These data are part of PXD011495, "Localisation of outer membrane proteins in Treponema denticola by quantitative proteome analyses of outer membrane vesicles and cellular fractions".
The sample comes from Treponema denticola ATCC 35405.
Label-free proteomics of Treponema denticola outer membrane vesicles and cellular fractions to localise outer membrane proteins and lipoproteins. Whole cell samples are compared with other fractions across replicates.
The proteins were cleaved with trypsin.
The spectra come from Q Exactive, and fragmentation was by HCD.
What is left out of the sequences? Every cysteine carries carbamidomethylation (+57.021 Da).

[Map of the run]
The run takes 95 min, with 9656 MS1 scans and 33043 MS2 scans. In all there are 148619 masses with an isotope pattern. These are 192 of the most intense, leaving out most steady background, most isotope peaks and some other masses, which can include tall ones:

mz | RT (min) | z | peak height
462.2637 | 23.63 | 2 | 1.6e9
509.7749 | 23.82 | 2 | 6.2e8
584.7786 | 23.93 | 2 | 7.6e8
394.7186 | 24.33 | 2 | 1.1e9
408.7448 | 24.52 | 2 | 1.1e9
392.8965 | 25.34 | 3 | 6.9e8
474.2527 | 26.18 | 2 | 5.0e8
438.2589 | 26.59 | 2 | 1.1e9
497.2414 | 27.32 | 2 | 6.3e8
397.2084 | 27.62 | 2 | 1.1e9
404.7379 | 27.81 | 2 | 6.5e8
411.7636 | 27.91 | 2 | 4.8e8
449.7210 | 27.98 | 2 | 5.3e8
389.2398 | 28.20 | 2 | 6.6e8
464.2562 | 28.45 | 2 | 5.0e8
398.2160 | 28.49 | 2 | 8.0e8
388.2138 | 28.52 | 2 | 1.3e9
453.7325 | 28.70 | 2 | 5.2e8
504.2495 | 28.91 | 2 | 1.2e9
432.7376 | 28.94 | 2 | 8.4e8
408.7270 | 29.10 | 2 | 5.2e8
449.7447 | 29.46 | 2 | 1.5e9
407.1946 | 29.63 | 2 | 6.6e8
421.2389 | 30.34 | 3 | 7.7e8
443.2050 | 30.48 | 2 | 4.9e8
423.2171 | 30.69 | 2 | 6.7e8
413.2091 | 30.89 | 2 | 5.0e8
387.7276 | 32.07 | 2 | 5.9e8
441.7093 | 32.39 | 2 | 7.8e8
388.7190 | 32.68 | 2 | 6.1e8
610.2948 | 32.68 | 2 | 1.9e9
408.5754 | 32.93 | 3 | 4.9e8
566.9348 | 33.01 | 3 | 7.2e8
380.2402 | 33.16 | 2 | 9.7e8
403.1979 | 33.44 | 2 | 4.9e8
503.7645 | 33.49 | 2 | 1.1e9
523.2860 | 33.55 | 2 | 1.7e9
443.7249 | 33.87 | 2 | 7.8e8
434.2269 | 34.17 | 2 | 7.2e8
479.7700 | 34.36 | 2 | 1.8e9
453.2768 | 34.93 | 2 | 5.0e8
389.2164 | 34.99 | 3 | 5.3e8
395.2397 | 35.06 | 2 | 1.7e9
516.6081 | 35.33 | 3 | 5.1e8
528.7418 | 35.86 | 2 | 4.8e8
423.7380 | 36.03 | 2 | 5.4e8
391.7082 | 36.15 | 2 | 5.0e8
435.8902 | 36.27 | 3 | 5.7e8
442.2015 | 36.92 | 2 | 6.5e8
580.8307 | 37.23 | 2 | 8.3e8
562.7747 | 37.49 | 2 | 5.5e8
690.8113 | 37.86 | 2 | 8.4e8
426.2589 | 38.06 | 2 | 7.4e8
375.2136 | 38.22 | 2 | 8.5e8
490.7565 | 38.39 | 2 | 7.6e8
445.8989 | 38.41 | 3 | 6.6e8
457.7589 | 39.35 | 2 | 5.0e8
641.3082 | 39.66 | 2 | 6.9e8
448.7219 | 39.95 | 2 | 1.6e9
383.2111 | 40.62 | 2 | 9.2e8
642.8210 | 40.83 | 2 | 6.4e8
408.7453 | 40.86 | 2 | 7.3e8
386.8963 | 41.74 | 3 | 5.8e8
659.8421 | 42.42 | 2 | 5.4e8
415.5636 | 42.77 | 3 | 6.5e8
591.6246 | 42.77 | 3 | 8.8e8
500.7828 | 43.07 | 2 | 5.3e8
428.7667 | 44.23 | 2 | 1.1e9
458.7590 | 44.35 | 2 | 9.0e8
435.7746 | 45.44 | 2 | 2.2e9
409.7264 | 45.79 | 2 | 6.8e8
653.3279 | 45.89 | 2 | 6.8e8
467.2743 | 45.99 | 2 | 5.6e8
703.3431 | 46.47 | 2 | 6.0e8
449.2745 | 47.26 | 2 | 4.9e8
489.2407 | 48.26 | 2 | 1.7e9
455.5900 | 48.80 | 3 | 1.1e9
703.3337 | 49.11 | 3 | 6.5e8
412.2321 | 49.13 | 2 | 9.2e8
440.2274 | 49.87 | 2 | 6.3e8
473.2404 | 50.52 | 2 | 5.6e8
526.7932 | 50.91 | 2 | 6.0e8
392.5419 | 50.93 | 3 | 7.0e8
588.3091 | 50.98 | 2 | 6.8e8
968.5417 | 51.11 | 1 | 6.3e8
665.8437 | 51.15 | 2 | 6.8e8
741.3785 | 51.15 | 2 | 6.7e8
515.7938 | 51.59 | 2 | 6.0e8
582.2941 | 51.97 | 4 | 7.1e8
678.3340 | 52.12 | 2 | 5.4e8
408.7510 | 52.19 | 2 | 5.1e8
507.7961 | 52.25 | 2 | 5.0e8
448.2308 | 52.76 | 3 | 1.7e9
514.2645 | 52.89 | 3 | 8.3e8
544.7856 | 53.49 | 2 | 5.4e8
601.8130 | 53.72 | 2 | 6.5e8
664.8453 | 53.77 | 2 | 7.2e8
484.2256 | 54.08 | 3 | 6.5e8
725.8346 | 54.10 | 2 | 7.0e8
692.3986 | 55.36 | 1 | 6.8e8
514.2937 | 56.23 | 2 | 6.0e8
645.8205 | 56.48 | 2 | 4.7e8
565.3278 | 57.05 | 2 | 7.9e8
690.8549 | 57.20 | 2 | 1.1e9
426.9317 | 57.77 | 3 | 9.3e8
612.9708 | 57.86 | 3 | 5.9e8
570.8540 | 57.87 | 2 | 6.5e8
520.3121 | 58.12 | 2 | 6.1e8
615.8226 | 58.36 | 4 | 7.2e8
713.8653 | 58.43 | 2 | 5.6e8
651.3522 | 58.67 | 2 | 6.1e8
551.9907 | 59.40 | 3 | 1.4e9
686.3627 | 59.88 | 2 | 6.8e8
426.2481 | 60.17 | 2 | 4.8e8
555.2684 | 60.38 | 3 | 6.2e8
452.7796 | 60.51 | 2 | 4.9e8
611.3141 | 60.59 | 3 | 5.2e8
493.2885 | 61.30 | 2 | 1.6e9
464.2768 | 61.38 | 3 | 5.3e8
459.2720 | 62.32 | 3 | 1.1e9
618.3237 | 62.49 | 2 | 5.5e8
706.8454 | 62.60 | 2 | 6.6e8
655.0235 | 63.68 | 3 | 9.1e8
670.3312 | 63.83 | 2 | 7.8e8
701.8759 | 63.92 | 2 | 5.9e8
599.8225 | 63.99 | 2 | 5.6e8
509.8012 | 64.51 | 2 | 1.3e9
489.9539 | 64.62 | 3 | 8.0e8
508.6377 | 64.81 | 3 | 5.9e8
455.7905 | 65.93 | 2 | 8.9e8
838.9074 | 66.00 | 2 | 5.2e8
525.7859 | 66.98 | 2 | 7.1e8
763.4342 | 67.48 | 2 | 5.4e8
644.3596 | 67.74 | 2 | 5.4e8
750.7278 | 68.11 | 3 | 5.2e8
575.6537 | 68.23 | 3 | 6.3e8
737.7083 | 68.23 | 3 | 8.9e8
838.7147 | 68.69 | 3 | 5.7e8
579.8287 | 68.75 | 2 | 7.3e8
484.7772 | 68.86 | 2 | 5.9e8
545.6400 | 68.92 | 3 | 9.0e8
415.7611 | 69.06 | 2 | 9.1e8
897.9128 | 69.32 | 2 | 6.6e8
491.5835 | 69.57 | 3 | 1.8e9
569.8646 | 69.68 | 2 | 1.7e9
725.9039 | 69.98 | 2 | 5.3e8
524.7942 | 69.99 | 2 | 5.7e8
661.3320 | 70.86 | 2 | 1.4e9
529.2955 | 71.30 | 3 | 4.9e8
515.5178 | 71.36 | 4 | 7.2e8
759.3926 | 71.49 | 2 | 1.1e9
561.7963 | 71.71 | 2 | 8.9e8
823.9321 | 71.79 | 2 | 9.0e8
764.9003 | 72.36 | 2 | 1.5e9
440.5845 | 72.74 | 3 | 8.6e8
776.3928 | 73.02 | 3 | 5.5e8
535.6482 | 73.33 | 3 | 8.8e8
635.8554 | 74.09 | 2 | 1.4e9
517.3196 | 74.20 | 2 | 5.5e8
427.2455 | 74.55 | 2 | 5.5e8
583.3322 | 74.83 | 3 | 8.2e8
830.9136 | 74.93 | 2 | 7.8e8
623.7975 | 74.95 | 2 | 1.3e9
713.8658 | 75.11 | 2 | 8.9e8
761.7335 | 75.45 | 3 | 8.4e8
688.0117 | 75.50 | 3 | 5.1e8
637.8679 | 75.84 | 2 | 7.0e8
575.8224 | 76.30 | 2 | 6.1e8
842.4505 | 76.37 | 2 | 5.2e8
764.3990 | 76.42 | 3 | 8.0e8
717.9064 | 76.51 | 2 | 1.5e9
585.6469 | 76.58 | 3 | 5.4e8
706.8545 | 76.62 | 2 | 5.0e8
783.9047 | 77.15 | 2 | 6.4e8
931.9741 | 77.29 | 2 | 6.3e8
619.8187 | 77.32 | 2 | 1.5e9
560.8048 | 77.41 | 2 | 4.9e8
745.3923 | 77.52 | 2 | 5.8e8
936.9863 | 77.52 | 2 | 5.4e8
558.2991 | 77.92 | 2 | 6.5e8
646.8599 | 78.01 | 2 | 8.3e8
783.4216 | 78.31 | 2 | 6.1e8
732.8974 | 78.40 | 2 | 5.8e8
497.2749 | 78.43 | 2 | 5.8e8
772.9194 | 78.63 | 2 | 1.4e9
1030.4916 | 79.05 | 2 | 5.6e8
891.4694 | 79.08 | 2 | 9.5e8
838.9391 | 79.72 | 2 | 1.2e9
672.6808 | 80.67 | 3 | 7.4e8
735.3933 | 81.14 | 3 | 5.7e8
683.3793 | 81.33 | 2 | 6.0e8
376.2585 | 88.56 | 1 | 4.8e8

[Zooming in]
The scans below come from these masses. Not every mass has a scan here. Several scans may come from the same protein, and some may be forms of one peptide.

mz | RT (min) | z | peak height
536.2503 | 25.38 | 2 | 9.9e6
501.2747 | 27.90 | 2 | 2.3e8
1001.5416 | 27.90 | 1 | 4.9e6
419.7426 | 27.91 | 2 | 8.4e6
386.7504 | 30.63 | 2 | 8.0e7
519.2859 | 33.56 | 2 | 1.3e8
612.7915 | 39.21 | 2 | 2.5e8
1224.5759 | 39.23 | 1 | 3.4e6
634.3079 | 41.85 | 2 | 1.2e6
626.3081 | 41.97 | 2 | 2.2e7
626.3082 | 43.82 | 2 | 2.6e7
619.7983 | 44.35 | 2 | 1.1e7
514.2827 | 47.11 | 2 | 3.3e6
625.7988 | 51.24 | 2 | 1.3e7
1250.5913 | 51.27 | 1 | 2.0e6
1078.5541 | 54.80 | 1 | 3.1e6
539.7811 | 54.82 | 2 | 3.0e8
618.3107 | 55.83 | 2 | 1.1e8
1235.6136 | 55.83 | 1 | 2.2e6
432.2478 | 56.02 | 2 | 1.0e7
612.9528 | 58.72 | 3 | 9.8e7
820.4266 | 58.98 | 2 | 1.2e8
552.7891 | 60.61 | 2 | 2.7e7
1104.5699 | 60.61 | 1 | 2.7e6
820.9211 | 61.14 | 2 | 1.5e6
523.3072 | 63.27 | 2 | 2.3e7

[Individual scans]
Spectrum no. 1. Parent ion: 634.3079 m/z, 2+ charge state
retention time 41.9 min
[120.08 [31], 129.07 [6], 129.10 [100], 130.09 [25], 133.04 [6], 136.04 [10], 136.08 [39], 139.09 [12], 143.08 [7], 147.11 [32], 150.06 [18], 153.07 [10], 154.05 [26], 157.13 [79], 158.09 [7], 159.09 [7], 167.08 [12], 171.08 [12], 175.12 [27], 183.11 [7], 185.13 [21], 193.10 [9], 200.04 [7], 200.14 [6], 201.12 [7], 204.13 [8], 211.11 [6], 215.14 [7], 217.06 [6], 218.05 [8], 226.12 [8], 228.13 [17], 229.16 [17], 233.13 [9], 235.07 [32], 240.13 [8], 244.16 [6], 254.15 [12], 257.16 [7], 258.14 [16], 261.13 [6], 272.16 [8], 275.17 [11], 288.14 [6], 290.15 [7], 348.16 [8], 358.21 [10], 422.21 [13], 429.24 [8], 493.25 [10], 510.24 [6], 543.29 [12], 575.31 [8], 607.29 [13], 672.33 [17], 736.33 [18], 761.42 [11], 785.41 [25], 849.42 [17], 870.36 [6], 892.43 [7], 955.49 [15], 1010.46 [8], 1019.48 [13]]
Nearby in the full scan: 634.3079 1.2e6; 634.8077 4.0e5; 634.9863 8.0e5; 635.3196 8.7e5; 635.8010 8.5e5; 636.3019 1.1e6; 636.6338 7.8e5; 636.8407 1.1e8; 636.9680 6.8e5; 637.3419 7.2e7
Best match: AISM[+15.9949]IENAM[+15.9949]QK (0.99)
Ions assigned:
129.10 → y1-H2O
157.13 → a2
147.11 → y1
130.09 → y1-NH3
785.41 → y7-CH4SO
185.13 → b2
736.33 → y6
672.33 → y6-CH4SO
849.42 → y7
258.14 → y2-NH3
422.21 → y3
1019.48 → y9-CH4SO
607.29 → y5
254.15 → b3-H2O
543.29 → y5-CH4SO
275.17 → y2
493.25 → y4
358.21 → y3-CH4SO
348.16 → internal ISM[+15.9949]
429.24 → y4-CH4SO
272.16 → b3
257.16 → y2-H2O
244.16 → a3

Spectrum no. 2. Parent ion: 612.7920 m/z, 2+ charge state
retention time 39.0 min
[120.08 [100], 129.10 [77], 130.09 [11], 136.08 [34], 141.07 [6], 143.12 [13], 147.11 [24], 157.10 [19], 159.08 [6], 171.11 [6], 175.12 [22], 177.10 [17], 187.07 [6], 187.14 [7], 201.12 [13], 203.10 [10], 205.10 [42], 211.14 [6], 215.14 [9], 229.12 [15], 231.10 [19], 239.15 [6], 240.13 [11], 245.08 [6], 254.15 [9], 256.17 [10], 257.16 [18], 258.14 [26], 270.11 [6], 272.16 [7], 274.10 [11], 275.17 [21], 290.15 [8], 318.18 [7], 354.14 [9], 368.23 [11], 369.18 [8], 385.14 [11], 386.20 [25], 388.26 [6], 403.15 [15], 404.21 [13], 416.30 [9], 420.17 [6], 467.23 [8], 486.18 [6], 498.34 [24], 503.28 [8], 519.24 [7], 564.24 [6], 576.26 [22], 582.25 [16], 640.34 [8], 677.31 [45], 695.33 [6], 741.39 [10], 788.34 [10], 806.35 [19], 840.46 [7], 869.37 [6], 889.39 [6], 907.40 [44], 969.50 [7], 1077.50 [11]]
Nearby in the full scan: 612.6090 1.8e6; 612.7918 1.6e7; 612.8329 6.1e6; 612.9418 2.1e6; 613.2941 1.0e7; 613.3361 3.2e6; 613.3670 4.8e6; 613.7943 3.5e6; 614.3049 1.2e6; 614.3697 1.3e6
Best match: FGITETGDEQK (0.99)
Ions assigned:
120.08 → imm F
129.10 → y1-H2O
677.31 → y6
907.40 → y8
205.10 → b2
258.14 → y2-NH3
386.20 → y3-H2O
147.11 → y1
576.26 → y5
275.17 → y2
806.35 → y7
231.10 → internal TE
257.16 → y2-H2O
177.10 → a2
403.15 → internal ETGD
404.21 → y3
143.12 → internal GI-CO
274.10 → internal TGD
130.09 → y1-NH3
1077.50 → y10
203.10 → internal TE-CO
788.34 → y7-H2O
215.14 → internal IT
254.15 → internal GIT-H2O
519.24 → y4
187.14 → internal IT-CO
318.18 → b3
272.16 → internal GIT
889.39 → y8-H2O
171.11 → internal GI
141.07 → internal TG-H2O
245.08 → internal DE
159.08 → internal TG

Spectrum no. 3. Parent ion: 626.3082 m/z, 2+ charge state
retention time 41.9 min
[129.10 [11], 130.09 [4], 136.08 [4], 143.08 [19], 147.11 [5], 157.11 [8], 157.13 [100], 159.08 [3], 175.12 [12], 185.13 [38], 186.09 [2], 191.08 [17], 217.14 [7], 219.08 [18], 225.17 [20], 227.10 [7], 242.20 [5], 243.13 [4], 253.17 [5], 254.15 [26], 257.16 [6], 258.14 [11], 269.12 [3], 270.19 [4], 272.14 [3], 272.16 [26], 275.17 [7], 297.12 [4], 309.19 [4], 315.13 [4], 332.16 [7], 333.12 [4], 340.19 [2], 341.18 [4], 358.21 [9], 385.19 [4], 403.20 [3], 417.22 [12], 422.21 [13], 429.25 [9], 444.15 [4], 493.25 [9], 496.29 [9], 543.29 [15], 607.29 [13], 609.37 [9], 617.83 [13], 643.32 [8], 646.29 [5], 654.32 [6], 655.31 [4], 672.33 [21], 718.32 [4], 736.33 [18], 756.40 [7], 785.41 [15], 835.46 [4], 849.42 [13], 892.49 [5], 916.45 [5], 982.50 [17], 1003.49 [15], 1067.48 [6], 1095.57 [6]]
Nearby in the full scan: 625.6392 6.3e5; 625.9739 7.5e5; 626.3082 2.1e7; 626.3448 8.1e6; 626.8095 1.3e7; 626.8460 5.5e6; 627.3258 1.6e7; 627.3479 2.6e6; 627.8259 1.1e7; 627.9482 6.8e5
Compared with scan 1, this peptide measures about 16.00 Da lighter. The peaks in common include scan 1's b3, y1, y2, y3, y4, y5, y6 and y7.
Best match: AISMIENAM[+15.9949]QK (0.99)
Ions assigned:
157.13 → a2
185.13 → b2
254.15 → b3-H2O
272.16 → b3
672.33 → y6-CH4SO
736.33 → y6
219.08 → internal SM
191.08 → internal SM-CO
785.41 → y7-CH4SO
543.29 → y5-CH4SO
1003.49 → y9-CH4SO
422.21 → y3
849.42 → y7
607.29 → y5
258.14 → y2-NH3
129.10 → y1-H2O
358.21 → y3-CH4SO
493.25 → y4
429.25 → y4-CH4SO
275.17 → y2
332.16 → internal ISM
1067.48 → y9
257.16 → y2-H2O
916.45 → y8-CH4SO
147.11 → y1
385.19 → b4-H2O
718.32 → y6-H2O
243.13 → internal IE
130.09 → y1-NH3
315.13 → internal ENA
333.12 → internal NAM[+15.9949]
297.12 → internal ENA-H2O
403.20 → b4
186.09 → internal NA

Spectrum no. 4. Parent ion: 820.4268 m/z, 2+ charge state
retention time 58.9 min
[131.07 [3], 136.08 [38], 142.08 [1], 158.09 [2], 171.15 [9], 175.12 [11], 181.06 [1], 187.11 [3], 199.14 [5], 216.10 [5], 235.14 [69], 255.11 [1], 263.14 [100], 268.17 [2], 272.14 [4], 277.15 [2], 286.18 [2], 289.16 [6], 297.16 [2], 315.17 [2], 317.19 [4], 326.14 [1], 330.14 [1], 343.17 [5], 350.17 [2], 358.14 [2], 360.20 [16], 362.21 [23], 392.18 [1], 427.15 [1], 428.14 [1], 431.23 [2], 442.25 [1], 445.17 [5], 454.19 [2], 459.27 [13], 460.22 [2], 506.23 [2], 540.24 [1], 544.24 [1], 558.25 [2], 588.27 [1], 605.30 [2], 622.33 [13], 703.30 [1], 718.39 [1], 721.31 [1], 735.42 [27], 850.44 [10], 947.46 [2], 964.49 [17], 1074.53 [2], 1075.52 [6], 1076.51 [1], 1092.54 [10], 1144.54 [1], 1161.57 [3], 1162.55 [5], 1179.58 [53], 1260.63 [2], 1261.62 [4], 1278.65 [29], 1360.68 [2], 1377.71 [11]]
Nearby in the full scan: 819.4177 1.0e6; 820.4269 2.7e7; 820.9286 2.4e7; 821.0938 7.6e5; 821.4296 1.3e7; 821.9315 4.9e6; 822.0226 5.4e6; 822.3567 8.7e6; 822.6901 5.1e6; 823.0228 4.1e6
Best match: VYVVSQNDLYVANR (0.99)
Ions assigned:
263.14 → b2
235.14 → a2
1179.58 → y10
136.08 → imm Y
1278.65 → y11
735.42 → y6
362.21 → b3
964.49 → y8
360.20 → y3
459.27 → y4
622.33 → y5
175.12 → y1
1377.71 → y12
1092.54 → y9
850.44 → y7
171.15 → internal VV-CO
1075.52 → y9-NH3
289.16 → y2
1162.55 → y10-NH3
216.10 → internal SQ
199.14 → internal VV
445.17 → internal SQND
272.14 → y2-NH3
1261.62 → y11-NH3
1161.57 → y10-H2O
187.11 → internal VS
297.16 → internal VSQ-H2O
947.46 → y8-NH3
268.17 → internal VVS-H2O
506.23 → internal NDLY
605.30 → y5-NH3
277.15 → internal LY
1260.63 → y11-H2O
315.17 → internal VSQ
1074.53 → y9-H2O
158.09 → y1-NH3
286.18 → internal VVS
1360.68 → y12-NH3
358.14 → internal QND
442.25 → y4-NH3
718.39 → y6-NH3
392.18 → internal DLY
330.14 → internal SQN

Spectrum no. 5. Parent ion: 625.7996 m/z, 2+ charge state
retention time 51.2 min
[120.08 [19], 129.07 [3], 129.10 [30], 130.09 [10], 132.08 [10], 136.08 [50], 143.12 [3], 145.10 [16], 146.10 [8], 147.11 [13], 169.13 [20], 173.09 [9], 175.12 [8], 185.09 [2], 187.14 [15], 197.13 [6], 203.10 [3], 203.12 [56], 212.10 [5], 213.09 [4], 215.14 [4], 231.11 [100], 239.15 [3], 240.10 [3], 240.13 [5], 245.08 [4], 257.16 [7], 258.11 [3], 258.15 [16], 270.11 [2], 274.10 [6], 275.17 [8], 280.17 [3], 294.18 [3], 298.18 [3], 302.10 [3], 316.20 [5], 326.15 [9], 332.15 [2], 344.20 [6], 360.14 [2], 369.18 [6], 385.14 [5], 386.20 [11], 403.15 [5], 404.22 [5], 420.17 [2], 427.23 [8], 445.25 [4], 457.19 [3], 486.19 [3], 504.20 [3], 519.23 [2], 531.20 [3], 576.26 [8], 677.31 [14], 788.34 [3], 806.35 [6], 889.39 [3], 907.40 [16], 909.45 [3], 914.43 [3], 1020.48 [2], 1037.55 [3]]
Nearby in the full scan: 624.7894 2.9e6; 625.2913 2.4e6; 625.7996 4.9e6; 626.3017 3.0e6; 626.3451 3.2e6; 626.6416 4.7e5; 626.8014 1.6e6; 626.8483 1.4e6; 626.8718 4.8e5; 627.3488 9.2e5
Compared with scan 2, this peptide measures about 26.02 Da heavier. Shared peaks include scan 2's y1, y2, y3, y5, y6, y7 and y8. Shifted by that mass: scan 2's b2 to 231.11, b3 to 344.20.
Best match: [+26.0157]-FGITETGDEQK (0.85)
Ions assigned:
231.11 → b2
203.12 → a2
129.10 → y1-H2O
120.08 → imm F
907.40 → y8
258.15 → y2-NH3
187.14 → internal IT-CO
677.31 → y6
147.11 → y1
386.20 → y3-H2O
130.09 → y1-NH3
275.17 → y2
576.26 → y5
146.10 → a1
427.23 → b4-H2O
257.16 → y2-H2O
344.20 → b3
274.10 → internal TGD
806.35 → y7
197.13 → internal IT-H2O
403.15 → internal ETGD
316.20 → a3
404.22 → y3
215.14 → internal IT
245.08 → internal DE
445.25 → b4
788.34 → y7-H2O
258.11 → internal EQ
889.39 → y8-H2O
302.10 → internal GDE
240.10 → internal EQ-H2O
1020.48 → y9
332.15 → internal TET

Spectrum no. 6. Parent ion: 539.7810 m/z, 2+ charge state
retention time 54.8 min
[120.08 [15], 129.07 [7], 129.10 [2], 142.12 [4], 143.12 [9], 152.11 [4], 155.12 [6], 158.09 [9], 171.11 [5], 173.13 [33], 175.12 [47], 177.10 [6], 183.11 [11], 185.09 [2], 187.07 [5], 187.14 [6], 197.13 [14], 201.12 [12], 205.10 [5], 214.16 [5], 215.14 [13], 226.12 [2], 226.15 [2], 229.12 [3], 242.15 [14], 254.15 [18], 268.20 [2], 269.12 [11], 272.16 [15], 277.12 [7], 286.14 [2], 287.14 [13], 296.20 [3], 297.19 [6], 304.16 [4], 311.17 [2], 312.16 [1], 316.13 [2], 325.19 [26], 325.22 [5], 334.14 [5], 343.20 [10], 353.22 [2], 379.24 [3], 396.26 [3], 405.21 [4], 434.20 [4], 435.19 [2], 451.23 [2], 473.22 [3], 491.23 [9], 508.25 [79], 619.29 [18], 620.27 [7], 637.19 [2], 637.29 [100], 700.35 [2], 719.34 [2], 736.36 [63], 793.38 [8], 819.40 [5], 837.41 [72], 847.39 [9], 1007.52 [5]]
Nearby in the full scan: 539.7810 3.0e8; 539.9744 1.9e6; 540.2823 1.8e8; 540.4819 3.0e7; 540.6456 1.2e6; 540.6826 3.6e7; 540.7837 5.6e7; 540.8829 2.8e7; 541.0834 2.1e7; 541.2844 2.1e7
Best match: AGLTVEGFER (0.99)
Ions assigned:
637.29 → y5
508.25 → y4
837.41 → y7
736.36 → y6
175.12 → y1
173.13 → internal TV-CO
325.19 → b4-H2O
254.15 → internal GLT-H2O
619.29 → y5-H2O
120.08 → imm F
272.16 → internal GLT
242.15 → b3
197.13 → internal LT-H2O
287.14 → y2-NH3
215.14 → internal LT
201.12 → internal TV
183.11 → internal TV-H2O
343.20 → b4
158.09 → y1-NH3
491.23 → y4-NH3
143.12 → internal GL-CO
620.27 → y5-NH3
129.07 → b2
277.12 → internal FE
187.14 → internal LT-CO
177.10 → internal GF-CO
334.14 → internal EGF
171.11 → internal GL
205.10 → internal GF
214.16 → a3
819.40 → y7-H2O
1007.52 → y9
187.07 → internal EG
434.20 → y3-NH3
304.16 → y2
229.12 → internal VE
451.23 → y3
286.14 → internal VEG
316.13 → internal EGF-H2O
719.34 → y6-NH3

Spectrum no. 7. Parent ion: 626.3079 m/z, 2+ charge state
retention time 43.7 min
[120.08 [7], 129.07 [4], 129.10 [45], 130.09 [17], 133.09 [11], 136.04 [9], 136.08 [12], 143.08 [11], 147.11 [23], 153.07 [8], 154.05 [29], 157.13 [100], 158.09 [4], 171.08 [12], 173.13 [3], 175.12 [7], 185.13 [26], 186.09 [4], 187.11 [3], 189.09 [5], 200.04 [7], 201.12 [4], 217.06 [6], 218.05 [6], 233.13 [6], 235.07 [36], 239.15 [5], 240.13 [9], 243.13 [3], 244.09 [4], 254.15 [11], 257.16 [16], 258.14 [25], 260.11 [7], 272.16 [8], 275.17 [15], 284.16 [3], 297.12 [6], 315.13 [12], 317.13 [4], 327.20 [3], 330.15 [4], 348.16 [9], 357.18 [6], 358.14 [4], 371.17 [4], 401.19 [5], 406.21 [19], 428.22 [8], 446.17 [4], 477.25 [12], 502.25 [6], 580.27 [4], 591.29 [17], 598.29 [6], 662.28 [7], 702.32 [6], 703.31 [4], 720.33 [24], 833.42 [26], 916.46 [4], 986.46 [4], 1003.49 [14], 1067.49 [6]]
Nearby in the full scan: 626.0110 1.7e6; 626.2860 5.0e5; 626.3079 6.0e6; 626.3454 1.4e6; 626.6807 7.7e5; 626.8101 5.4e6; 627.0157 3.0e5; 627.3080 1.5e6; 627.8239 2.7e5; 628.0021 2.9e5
Same precursor as scan 3, but 2 min later. A modification may sit on another residue here, which would move the fragments between the two sites. The peaks in common include that scan's b2, b3, y1, y2 and y9.
Best match: AISM[+15.9949]IENAMQK (0.99)
Ions assigned:
157.13 → a2
129.10 → y1-H2O
235.07 → internal SM[+15.9949]
833.42 → y7
185.13 → b2
258.14 → y2-NH3
720.33 → y6
147.11 → y1
406.21 → y3
130.09 → y1-NH3
591.29 → y5
257.16 → y2-H2O
275.17 → y2
1003.49 → y9-CH4SO
477.25 → y4
315.13 → internal ENA
254.15 → b3-H2O
348.16 → internal ISM[+15.9949]
272.16 → b3
428.22 → internal IENA
260.11 → internal MQ
297.12 → internal ENA-H2O
217.06 → internal SM[+15.9949]-H2O
357.18 → internal IEN
1067.49 → y9
702.32 → y6-H2O
401.19 → b4-H2O
916.46 → y8-CH4SO
186.09 → internal NA
446.17 → internal ENAM
703.31 → y6-NH3
158.09 → internal NA-CO
317.13 → internal NAM
330.15 → internal ISM[+15.9949]-H2O
244.09 → internal EN
201.12 → internal IS
243.13 → internal IE
173.13 → internal IS-CO

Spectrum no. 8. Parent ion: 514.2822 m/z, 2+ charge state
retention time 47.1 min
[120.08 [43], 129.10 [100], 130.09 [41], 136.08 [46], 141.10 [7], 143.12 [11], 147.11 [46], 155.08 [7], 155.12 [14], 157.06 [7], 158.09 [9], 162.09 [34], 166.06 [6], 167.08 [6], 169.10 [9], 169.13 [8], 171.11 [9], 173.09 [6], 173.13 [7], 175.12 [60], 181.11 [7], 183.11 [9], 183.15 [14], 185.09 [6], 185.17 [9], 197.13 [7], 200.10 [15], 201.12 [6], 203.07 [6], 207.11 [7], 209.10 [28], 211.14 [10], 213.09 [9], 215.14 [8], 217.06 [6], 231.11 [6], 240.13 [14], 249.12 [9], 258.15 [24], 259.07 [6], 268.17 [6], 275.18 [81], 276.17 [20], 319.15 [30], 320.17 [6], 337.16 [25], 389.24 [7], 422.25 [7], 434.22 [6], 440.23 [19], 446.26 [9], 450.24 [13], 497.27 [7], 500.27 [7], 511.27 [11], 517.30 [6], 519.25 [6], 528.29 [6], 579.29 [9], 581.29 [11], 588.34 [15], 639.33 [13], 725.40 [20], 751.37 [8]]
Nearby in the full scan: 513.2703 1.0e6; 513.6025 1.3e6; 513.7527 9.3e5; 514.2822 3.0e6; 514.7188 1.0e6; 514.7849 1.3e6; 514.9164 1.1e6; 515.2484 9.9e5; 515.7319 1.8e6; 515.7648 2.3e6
Best match: [+26.0157]-YIHAQIEK (0.85)
Ions assigned:
129.10 → y1-H2O
275.18 → a2
136.08 → imm Y
147.11 → y1
130.09 → y1-NH3
162.09 → a1
337.16 → internal HAQ
258.15 → y2-H2O
725.40 → y6
440.23 → b3
588.34 → y5
639.33 → b5
511.27 → b4
500.27 → y4-NH3
389.24 → y3
517.30 → y4
320.17 → b5 2+

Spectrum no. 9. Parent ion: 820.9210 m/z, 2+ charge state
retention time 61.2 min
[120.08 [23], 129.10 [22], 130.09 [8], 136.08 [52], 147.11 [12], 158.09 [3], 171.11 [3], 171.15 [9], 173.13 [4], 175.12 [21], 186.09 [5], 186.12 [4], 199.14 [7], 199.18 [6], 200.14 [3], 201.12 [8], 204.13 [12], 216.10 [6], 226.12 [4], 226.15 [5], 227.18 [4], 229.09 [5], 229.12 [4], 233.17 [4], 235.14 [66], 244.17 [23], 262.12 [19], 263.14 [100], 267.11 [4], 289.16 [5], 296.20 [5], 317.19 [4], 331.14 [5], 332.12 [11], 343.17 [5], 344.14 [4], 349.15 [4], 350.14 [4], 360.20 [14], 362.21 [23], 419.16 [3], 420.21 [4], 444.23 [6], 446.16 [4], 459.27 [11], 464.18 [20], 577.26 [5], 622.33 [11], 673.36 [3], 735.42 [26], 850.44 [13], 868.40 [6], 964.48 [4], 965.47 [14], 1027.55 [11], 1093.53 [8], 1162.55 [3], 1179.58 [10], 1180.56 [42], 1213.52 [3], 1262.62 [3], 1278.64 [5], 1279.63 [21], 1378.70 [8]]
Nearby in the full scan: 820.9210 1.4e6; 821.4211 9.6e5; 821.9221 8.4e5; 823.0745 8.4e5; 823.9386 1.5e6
Relative to scan 4, this peptide measures about 0.99 Da heavier. Shared peaks include that scan's b3, y1, y2, y3, y4, y5, y6 and y7. Shifted by that mass: that scan's y8 to 965.47, y9 to 1093.53, y10 to 1180.56, y11 to 1279.63, y12 to 1378.70.
Best match: VYVVSQN[+0.9840]DLYVANR (0.98)
Ions assigned:
263.14 → b2
235.14 → a2
136.08 → imm Y
1180.56 → y10
735.42 → y6
362.21 → b3
1279.63 → y11
175.12 → y1
360.20 → y3
965.47 → y8
850.44 → y7
622.33 → y5
459.27 → y4
171.15 → internal VV-CO
1378.70 → y12
201.12 → internal DL-CO
1093.53 → y9
199.14 → internal VV
216.10 → internal SQ
289.16 → y2
343.17 → y3-NH3
186.09 → internal AN
229.12 → internal DL
344.14 → internal N[+0.9840]DL
158.09 → y1-NH3
1162.55 → y10-H2O
171.11 → internal VA

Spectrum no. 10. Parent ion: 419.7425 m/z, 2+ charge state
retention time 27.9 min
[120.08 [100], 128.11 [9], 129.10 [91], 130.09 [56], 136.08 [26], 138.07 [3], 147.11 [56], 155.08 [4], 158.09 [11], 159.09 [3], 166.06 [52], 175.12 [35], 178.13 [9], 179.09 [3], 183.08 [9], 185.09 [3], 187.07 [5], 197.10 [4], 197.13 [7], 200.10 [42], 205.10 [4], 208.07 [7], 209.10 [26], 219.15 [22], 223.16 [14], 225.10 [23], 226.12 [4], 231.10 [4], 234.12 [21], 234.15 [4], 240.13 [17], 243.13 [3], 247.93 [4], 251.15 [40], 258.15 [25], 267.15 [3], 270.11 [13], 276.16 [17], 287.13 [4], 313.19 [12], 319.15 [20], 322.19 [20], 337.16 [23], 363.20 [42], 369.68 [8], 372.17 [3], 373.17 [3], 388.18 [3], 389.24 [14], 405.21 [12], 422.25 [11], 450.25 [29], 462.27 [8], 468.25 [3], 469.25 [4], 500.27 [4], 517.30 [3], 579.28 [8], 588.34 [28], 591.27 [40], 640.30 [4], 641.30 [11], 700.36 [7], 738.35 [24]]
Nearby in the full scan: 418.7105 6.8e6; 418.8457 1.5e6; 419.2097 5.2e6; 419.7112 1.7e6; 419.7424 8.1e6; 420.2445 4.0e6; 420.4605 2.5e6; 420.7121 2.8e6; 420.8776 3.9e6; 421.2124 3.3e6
Relative to scan 8, the neutral mass is about 189.08 Da lighter. Shared peaks include scan 8's y1, y3, y4 and y5. Moved by the same mass: that scan's b3 to 251.15 (b2 here), b4 to 322.19 (b3 here), b5 to 450.25 (b4 here).
Best match: IHAQIEK (0.99)
Ions assigned:
129.10 → y1-H2O
147.11 → y1
130.09 → y1-NH3
363.20 → y6 2+
251.15 → b2
450.25 → b4
588.34 → y5
258.15 → y2-H2O
337.16 → internal HAQ
322.19 → b3
276.16 → y2
223.16 → a2
389.24 → y3
313.19 → internal AQI
422.25 → a4
500.27 → y4-NH3
517.30 → y4

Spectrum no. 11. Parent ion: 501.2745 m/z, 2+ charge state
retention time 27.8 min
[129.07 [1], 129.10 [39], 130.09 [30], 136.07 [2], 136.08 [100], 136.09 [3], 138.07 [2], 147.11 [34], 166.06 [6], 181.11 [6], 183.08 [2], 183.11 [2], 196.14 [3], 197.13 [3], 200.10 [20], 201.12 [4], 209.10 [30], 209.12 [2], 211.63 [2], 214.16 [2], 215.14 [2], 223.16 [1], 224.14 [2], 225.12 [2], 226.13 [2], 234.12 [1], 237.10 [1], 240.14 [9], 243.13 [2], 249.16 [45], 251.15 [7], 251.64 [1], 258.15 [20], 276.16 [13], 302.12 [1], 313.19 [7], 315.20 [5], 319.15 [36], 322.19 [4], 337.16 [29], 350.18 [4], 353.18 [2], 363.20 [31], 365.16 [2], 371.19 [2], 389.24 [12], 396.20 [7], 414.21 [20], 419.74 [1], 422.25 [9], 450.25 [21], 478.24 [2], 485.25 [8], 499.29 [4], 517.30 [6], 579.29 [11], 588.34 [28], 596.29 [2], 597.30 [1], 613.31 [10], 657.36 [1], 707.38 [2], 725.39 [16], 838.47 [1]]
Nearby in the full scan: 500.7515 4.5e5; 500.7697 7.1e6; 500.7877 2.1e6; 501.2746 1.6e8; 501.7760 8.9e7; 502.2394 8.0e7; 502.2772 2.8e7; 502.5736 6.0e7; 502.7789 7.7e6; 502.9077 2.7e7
Compared with scan 8, this peptide measures about 26.02 Da lighter. The peaks in common include scan 8's y1, y3, y4, y5 and y6. Shifted by that mass: scan 8's b3 to 414.21, b4 to 485.25, b5 to 613.31.
Best match: YIHAQIEK (0.99)
Ions assigned:
136.08 → imm Y
249.16 → a2
129.10 → y1-H2O
147.11 → y1
363.20 → y6 2+
209.10 → internal HA
130.09 → y1-NH3
337.16 → internal HAQ
588.34 → y5
450.25 → internal IHAQ
200.10 → internal AQ
414.21 → b3
258.15 → y2-H2O
725.39 → y6
276.16 → y2
389.24 → y3
613.31 → b5
485.25 → b4
396.20 → b3-H2O
251.15 → internal IH
313.19 → internal AQI
517.30 → y4
181.11 → internal HA-CO
499.29 → y4-H2O
322.19 → internal IHA
353.18 → internal QIE-H2O
371.19 → internal QIE
707.38 → y6-H2O
225.12 → internal IE-H2O
215.14 → internal IE-CO
243.13 → internal IE
596.29 → b5-NH3
223.16 → internal IH-CO
419.74 → y7 2+
838.47 → y7
234.12 → b4-H2O 2+

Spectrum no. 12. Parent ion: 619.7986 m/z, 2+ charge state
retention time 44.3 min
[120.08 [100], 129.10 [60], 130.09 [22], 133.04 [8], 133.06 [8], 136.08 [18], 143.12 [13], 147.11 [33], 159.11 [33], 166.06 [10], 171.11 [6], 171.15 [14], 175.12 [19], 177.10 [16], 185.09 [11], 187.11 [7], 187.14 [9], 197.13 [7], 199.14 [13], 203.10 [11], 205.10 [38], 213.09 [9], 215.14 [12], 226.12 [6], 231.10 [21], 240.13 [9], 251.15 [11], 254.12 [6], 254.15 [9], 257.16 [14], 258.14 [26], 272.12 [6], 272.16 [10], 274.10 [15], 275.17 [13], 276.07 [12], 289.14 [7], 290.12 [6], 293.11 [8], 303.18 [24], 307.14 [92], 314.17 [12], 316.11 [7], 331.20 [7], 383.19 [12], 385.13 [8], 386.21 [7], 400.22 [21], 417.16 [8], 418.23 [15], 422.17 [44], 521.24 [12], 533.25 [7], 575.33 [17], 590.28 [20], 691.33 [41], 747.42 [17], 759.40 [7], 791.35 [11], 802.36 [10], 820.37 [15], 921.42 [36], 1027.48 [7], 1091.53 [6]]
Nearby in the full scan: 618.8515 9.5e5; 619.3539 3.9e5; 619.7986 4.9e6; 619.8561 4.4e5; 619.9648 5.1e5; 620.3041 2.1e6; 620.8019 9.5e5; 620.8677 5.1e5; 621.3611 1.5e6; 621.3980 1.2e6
Relative to scan 2, the neutral mass is about 14.01 Da heavier. The peaks in common include that scan's b2, y1 and y2. Moved by the same mass: that scan's y3 to 418.23, y4 to 533.25, y5 to 590.28, y6 to 691.33, y7 to 820.37.
Best match: FGITETGDE[+14.0157]QK (0.90)
Ions assigned:
120.08 → imm F
129.10 → y1-H2O
691.33 → y6
205.10 → b2
921.42 → y8
147.11 → y1
258.14 → y2-NH3
130.09 → y1-NH3
400.22 → y3-H2O
590.28 → y5
177.10 → a2
418.23 → y3
274.10 → internal TGD
820.37 → y7
257.16 → y2-H2O
275.17 → y2
802.36 → y7-H2O
272.16 → internal GIT
254.15 → internal GIT-H2O
417.16 → internal TGDE[+14.0157]
316.11 → internal GDE[+14.0157]
533.25 → y4
1091.53 → y10

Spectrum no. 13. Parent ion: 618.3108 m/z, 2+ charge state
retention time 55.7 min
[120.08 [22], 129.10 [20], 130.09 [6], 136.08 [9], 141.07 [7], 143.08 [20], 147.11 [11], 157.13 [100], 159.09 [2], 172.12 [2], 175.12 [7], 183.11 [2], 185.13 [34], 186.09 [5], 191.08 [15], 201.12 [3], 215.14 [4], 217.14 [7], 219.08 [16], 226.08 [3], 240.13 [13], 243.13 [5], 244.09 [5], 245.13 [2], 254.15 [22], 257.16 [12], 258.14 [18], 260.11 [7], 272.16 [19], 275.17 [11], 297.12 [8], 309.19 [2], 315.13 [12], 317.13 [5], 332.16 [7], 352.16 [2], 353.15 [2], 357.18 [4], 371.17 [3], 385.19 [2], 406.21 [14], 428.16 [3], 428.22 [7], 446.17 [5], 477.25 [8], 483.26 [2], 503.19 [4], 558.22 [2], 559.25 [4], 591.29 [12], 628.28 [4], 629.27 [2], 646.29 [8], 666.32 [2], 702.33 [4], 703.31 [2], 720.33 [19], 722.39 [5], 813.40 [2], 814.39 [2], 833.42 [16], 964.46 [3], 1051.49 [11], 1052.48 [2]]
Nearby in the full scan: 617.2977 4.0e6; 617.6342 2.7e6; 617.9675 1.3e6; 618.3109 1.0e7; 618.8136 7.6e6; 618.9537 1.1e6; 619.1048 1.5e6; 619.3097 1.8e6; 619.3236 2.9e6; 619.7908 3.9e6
Against scan 7, this peptide measures about 15.99 Da lighter. Recurring here: scan 7's b3, y1, y2, y3, y4, y5, y6 and y7. Shifted by that mass: scan 7's y9 to 1051.49.
Best match: AISMIENAMQK (0.99)
Ions assigned:
157.13 → a2
185.13 → b2
254.15 → b3-H2O
129.10 → y1-H2O
720.33 → y6
272.16 → b3
258.14 → y2-NH3
833.42 → y7
219.08 → internal SM
191.08 → internal SM-CO
406.21 → y3
257.16 → y2-H2O
315.13 → internal ENA
591.29 → y5
1051.49 → y9
147.11 → y1
275.17 → y2
477.25 → y4
297.12 → internal ENA-H2O
428.22 → internal IENA
217.14 → internal MI-CO
332.16 → internal ISM
260.11 → internal MQ
130.09 → y1-NH3
317.13 → internal NAM
186.09 → internal NA
244.09 → internal EN
243.13 → internal IE
446.17 → internal ENAM
215.14 → internal IE-CO
357.18 → internal IEN
702.33 → y6-H2O
226.08 → internal EN-H2O
964.46 → y8
201.12 → internal IS
352.16 → y6-NH3 2+
703.31 → y6-NH3
183.11 → internal IS-H2O
385.19 → b4-H2O
245.13 → internal MI

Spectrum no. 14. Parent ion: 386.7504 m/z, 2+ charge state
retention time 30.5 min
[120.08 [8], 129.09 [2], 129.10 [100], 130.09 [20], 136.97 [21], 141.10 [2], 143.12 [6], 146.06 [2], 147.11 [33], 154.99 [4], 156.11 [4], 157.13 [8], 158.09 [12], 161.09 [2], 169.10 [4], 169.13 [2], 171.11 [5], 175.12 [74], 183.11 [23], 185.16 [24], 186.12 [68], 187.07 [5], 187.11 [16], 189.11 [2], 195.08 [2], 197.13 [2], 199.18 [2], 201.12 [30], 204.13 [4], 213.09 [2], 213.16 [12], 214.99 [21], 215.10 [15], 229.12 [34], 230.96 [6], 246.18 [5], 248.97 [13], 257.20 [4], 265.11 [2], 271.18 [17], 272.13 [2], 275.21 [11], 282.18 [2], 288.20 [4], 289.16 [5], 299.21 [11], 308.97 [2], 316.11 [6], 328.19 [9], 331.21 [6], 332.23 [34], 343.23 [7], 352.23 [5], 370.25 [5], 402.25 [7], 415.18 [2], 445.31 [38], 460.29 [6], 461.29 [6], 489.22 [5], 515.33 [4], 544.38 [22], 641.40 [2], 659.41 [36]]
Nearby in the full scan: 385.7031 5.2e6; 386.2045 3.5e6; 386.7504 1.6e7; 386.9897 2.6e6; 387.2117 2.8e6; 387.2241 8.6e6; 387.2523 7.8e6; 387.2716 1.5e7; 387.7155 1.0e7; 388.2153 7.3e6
Best match: LDVLGKK (0.99)
Ions assigned:
129.10 → y1-H2O
445.31 → y4
659.41 → y6
229.12 → b2
332.23 → y3
147.11 → y1
201.12 → a2
544.38 → y5
130.09 → y1-NH3
299.21 → internal LGK
275.21 → y2
328.19 → b3
257.20 → y2-H2O
641.40 → y6-H2O

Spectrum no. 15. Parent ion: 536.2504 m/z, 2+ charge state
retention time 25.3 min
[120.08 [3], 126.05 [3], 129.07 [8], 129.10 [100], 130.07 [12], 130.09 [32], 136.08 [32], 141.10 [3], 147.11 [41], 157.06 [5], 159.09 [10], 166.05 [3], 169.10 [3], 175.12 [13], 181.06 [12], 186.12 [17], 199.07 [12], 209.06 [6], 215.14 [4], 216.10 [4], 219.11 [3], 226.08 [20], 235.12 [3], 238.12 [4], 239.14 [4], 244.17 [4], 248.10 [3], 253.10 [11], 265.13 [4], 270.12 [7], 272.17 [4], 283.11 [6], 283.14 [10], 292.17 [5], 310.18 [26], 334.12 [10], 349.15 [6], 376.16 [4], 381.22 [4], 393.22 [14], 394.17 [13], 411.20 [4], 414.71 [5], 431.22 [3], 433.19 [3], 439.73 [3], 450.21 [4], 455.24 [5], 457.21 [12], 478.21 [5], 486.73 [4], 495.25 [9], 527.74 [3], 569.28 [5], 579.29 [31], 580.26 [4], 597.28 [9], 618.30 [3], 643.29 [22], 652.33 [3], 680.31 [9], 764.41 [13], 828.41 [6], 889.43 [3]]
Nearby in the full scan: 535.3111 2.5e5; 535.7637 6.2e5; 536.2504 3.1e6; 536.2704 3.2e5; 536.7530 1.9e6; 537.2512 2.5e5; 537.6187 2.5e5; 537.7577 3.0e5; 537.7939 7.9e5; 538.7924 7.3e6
Best match: ENGKWM[+15.9949]YK (0.99)
Ions assigned:
129.10 → y1-H2O
147.11 → y1
136.08 → imm Y
130.09 → y1-NH3
579.29 → y4-CH4SO
310.18 → y2
643.29 → y4
226.08 → b2-H2O
764.41 → y6-CH4SO
457.21 → y3
159.09 → imm W
597.28 → b5-H2O
828.41 → y6
292.17 → y2-H2O
414.71 → y6 2+
216.10 → a2
411.20 → b4-H2O
527.74 → precursor-NH3 2+

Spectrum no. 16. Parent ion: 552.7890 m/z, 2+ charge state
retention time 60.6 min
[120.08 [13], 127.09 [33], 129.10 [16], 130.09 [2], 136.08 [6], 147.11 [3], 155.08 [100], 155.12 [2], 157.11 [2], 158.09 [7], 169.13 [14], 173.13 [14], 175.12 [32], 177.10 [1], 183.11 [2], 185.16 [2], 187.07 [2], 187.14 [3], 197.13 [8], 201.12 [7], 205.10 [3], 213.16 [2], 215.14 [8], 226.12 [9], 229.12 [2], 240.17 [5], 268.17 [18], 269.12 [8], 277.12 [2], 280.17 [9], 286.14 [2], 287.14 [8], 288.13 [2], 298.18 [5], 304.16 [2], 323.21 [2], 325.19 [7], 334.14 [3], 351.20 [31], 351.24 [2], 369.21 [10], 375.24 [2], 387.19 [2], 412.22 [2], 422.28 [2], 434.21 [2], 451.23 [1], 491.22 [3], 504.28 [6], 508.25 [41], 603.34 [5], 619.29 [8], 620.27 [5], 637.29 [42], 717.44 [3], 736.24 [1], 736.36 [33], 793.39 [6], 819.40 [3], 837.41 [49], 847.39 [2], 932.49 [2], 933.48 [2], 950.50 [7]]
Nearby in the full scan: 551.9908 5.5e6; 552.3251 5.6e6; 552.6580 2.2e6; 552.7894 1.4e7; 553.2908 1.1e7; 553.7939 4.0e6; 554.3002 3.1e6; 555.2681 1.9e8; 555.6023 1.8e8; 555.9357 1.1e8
Compared with scan 6, this peptide measures about 26.02 Da heavier. The peaks in common include that scan's y1, y2, y3, y4, y5, y6 and y7. Shifted by that mass: that scan's b2 to 155.08, b3 to 268.17, b4 to 369.21.
Best match: [+26.0157]-AGLTVEGFER (0.90)
Ions assigned:
155.08 → b2
837.41 → y7
637.29 → y5
508.25 → y4
127.09 → a2
736.36 → y6
175.12 → y1
351.20 → b4-H2O
268.17 → b3
173.13 → internal TV-CO
120.08 → imm F
369.21 → b4
197.13 → internal LT-H2O
287.14 → y2-NH3
215.14 → internal LT
619.29 → y5-H2O
201.12 → internal TV
950.50 → y8
158.09 → y1-NH3
620.27 → y5-NH3
240.17 → a3
491.22 → y4-NH3
205.10 → internal GF
334.14 → internal EGF
187.14 → internal LT-CO
819.40 → y7-H2O
229.12 → internal VE
183.11 → internal TV-H2O
434.21 → y3-NH3
304.16 → y2
277.12 → internal FE
932.49 → y8-H2O
157.11 → y1-H2O
187.07 → internal EG
387.19 → internal TVEG
286.14 → internal VEG
177.10 → internal GF-CO
451.23 → y3

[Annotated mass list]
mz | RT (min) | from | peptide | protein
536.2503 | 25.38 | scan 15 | ENGKWM[+15.9949]YK | Lipoprotein, putative (Q73NT0)
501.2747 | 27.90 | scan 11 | YIHAQIEK | Lipoprotein, putative (Q73NT0)
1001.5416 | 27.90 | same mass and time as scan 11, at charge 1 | YIHAQIEK | Lipoprotein, putative (Q73NT0)
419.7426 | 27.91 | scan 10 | IHAQIEK | Lipoprotein, putative (Q73NT0)
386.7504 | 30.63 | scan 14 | LDVLGKK | Lipoprotein, putative (Q73NT0)
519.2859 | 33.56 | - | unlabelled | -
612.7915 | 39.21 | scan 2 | FGITETGDEQK | Lipoprotein, putative (Q73NT0)
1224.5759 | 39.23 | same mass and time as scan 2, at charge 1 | FGITETGDEQK | Lipoprotein, putative (Q73NT0)
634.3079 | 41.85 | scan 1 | AISM[+15.9949]IENAM[+15.9949]QK | Lipoprotein, putative (Q73NT0)
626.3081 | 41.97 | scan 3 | AISMIENAM[+15.9949]QK | Lipoprotein, putative (Q73NT0)
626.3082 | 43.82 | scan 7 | AISM[+15.9949]IENAMQK | Lipoprotein, putative (Q73NT0)
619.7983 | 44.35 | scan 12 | FGITETGDE[+14.0157]QK | Lipoprotein, putative (Q73NT0)
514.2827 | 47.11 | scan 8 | [+26.0157]-YIHAQIEK | Lipoprotein, putative (Q73NT0)
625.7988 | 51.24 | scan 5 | [+26.0157]-FGITETGDEQK | Lipoprotein, putative (Q73NT0)
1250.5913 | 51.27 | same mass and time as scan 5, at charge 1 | [+26.0157]-FGITETGDEQK | Lipoprotein, putative (Q73NT0)
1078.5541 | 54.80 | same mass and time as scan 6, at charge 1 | AGLTVEGFER | Lipoprotein, putative (Q73NT0)
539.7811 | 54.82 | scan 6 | AGLTVEGFER | Lipoprotein, putative (Q73NT0)
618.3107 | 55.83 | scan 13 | AISMIENAMQK | Lipoprotein, putative (Q73NT0)
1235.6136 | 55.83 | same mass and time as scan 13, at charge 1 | AISMIENAMQK | Lipoprotein, putative (Q73NT0)
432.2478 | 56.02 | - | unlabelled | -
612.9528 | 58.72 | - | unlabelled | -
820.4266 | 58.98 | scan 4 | VYVVSQNDLYVANR | Lipoprotein, putative (Q73NT0)
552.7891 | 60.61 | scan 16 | [+26.0157]-AGLTVEGFER | Lipoprotein, putative (Q73NT0)
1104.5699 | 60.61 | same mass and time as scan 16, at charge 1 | [+26.0157]-AGLTVEGFER | Lipoprotein, putative (Q73NT0)
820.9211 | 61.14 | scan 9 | VYVVSQN[+0.9840]DLYVANR | Lipoprotein, putative (Q73NT0)
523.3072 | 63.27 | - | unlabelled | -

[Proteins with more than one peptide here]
- Scans 1, 2, 3, 4, 5, 6, 7, 8, 9, 10, 11, 12, 13, 14, 15 and 16: 8 peptides of Lipoprotein, putative (TDE_1072, Q73NT0). These scans cover residues 175-196, 210-217, 241-258, 324-330 and 360-373 of its 871 residues.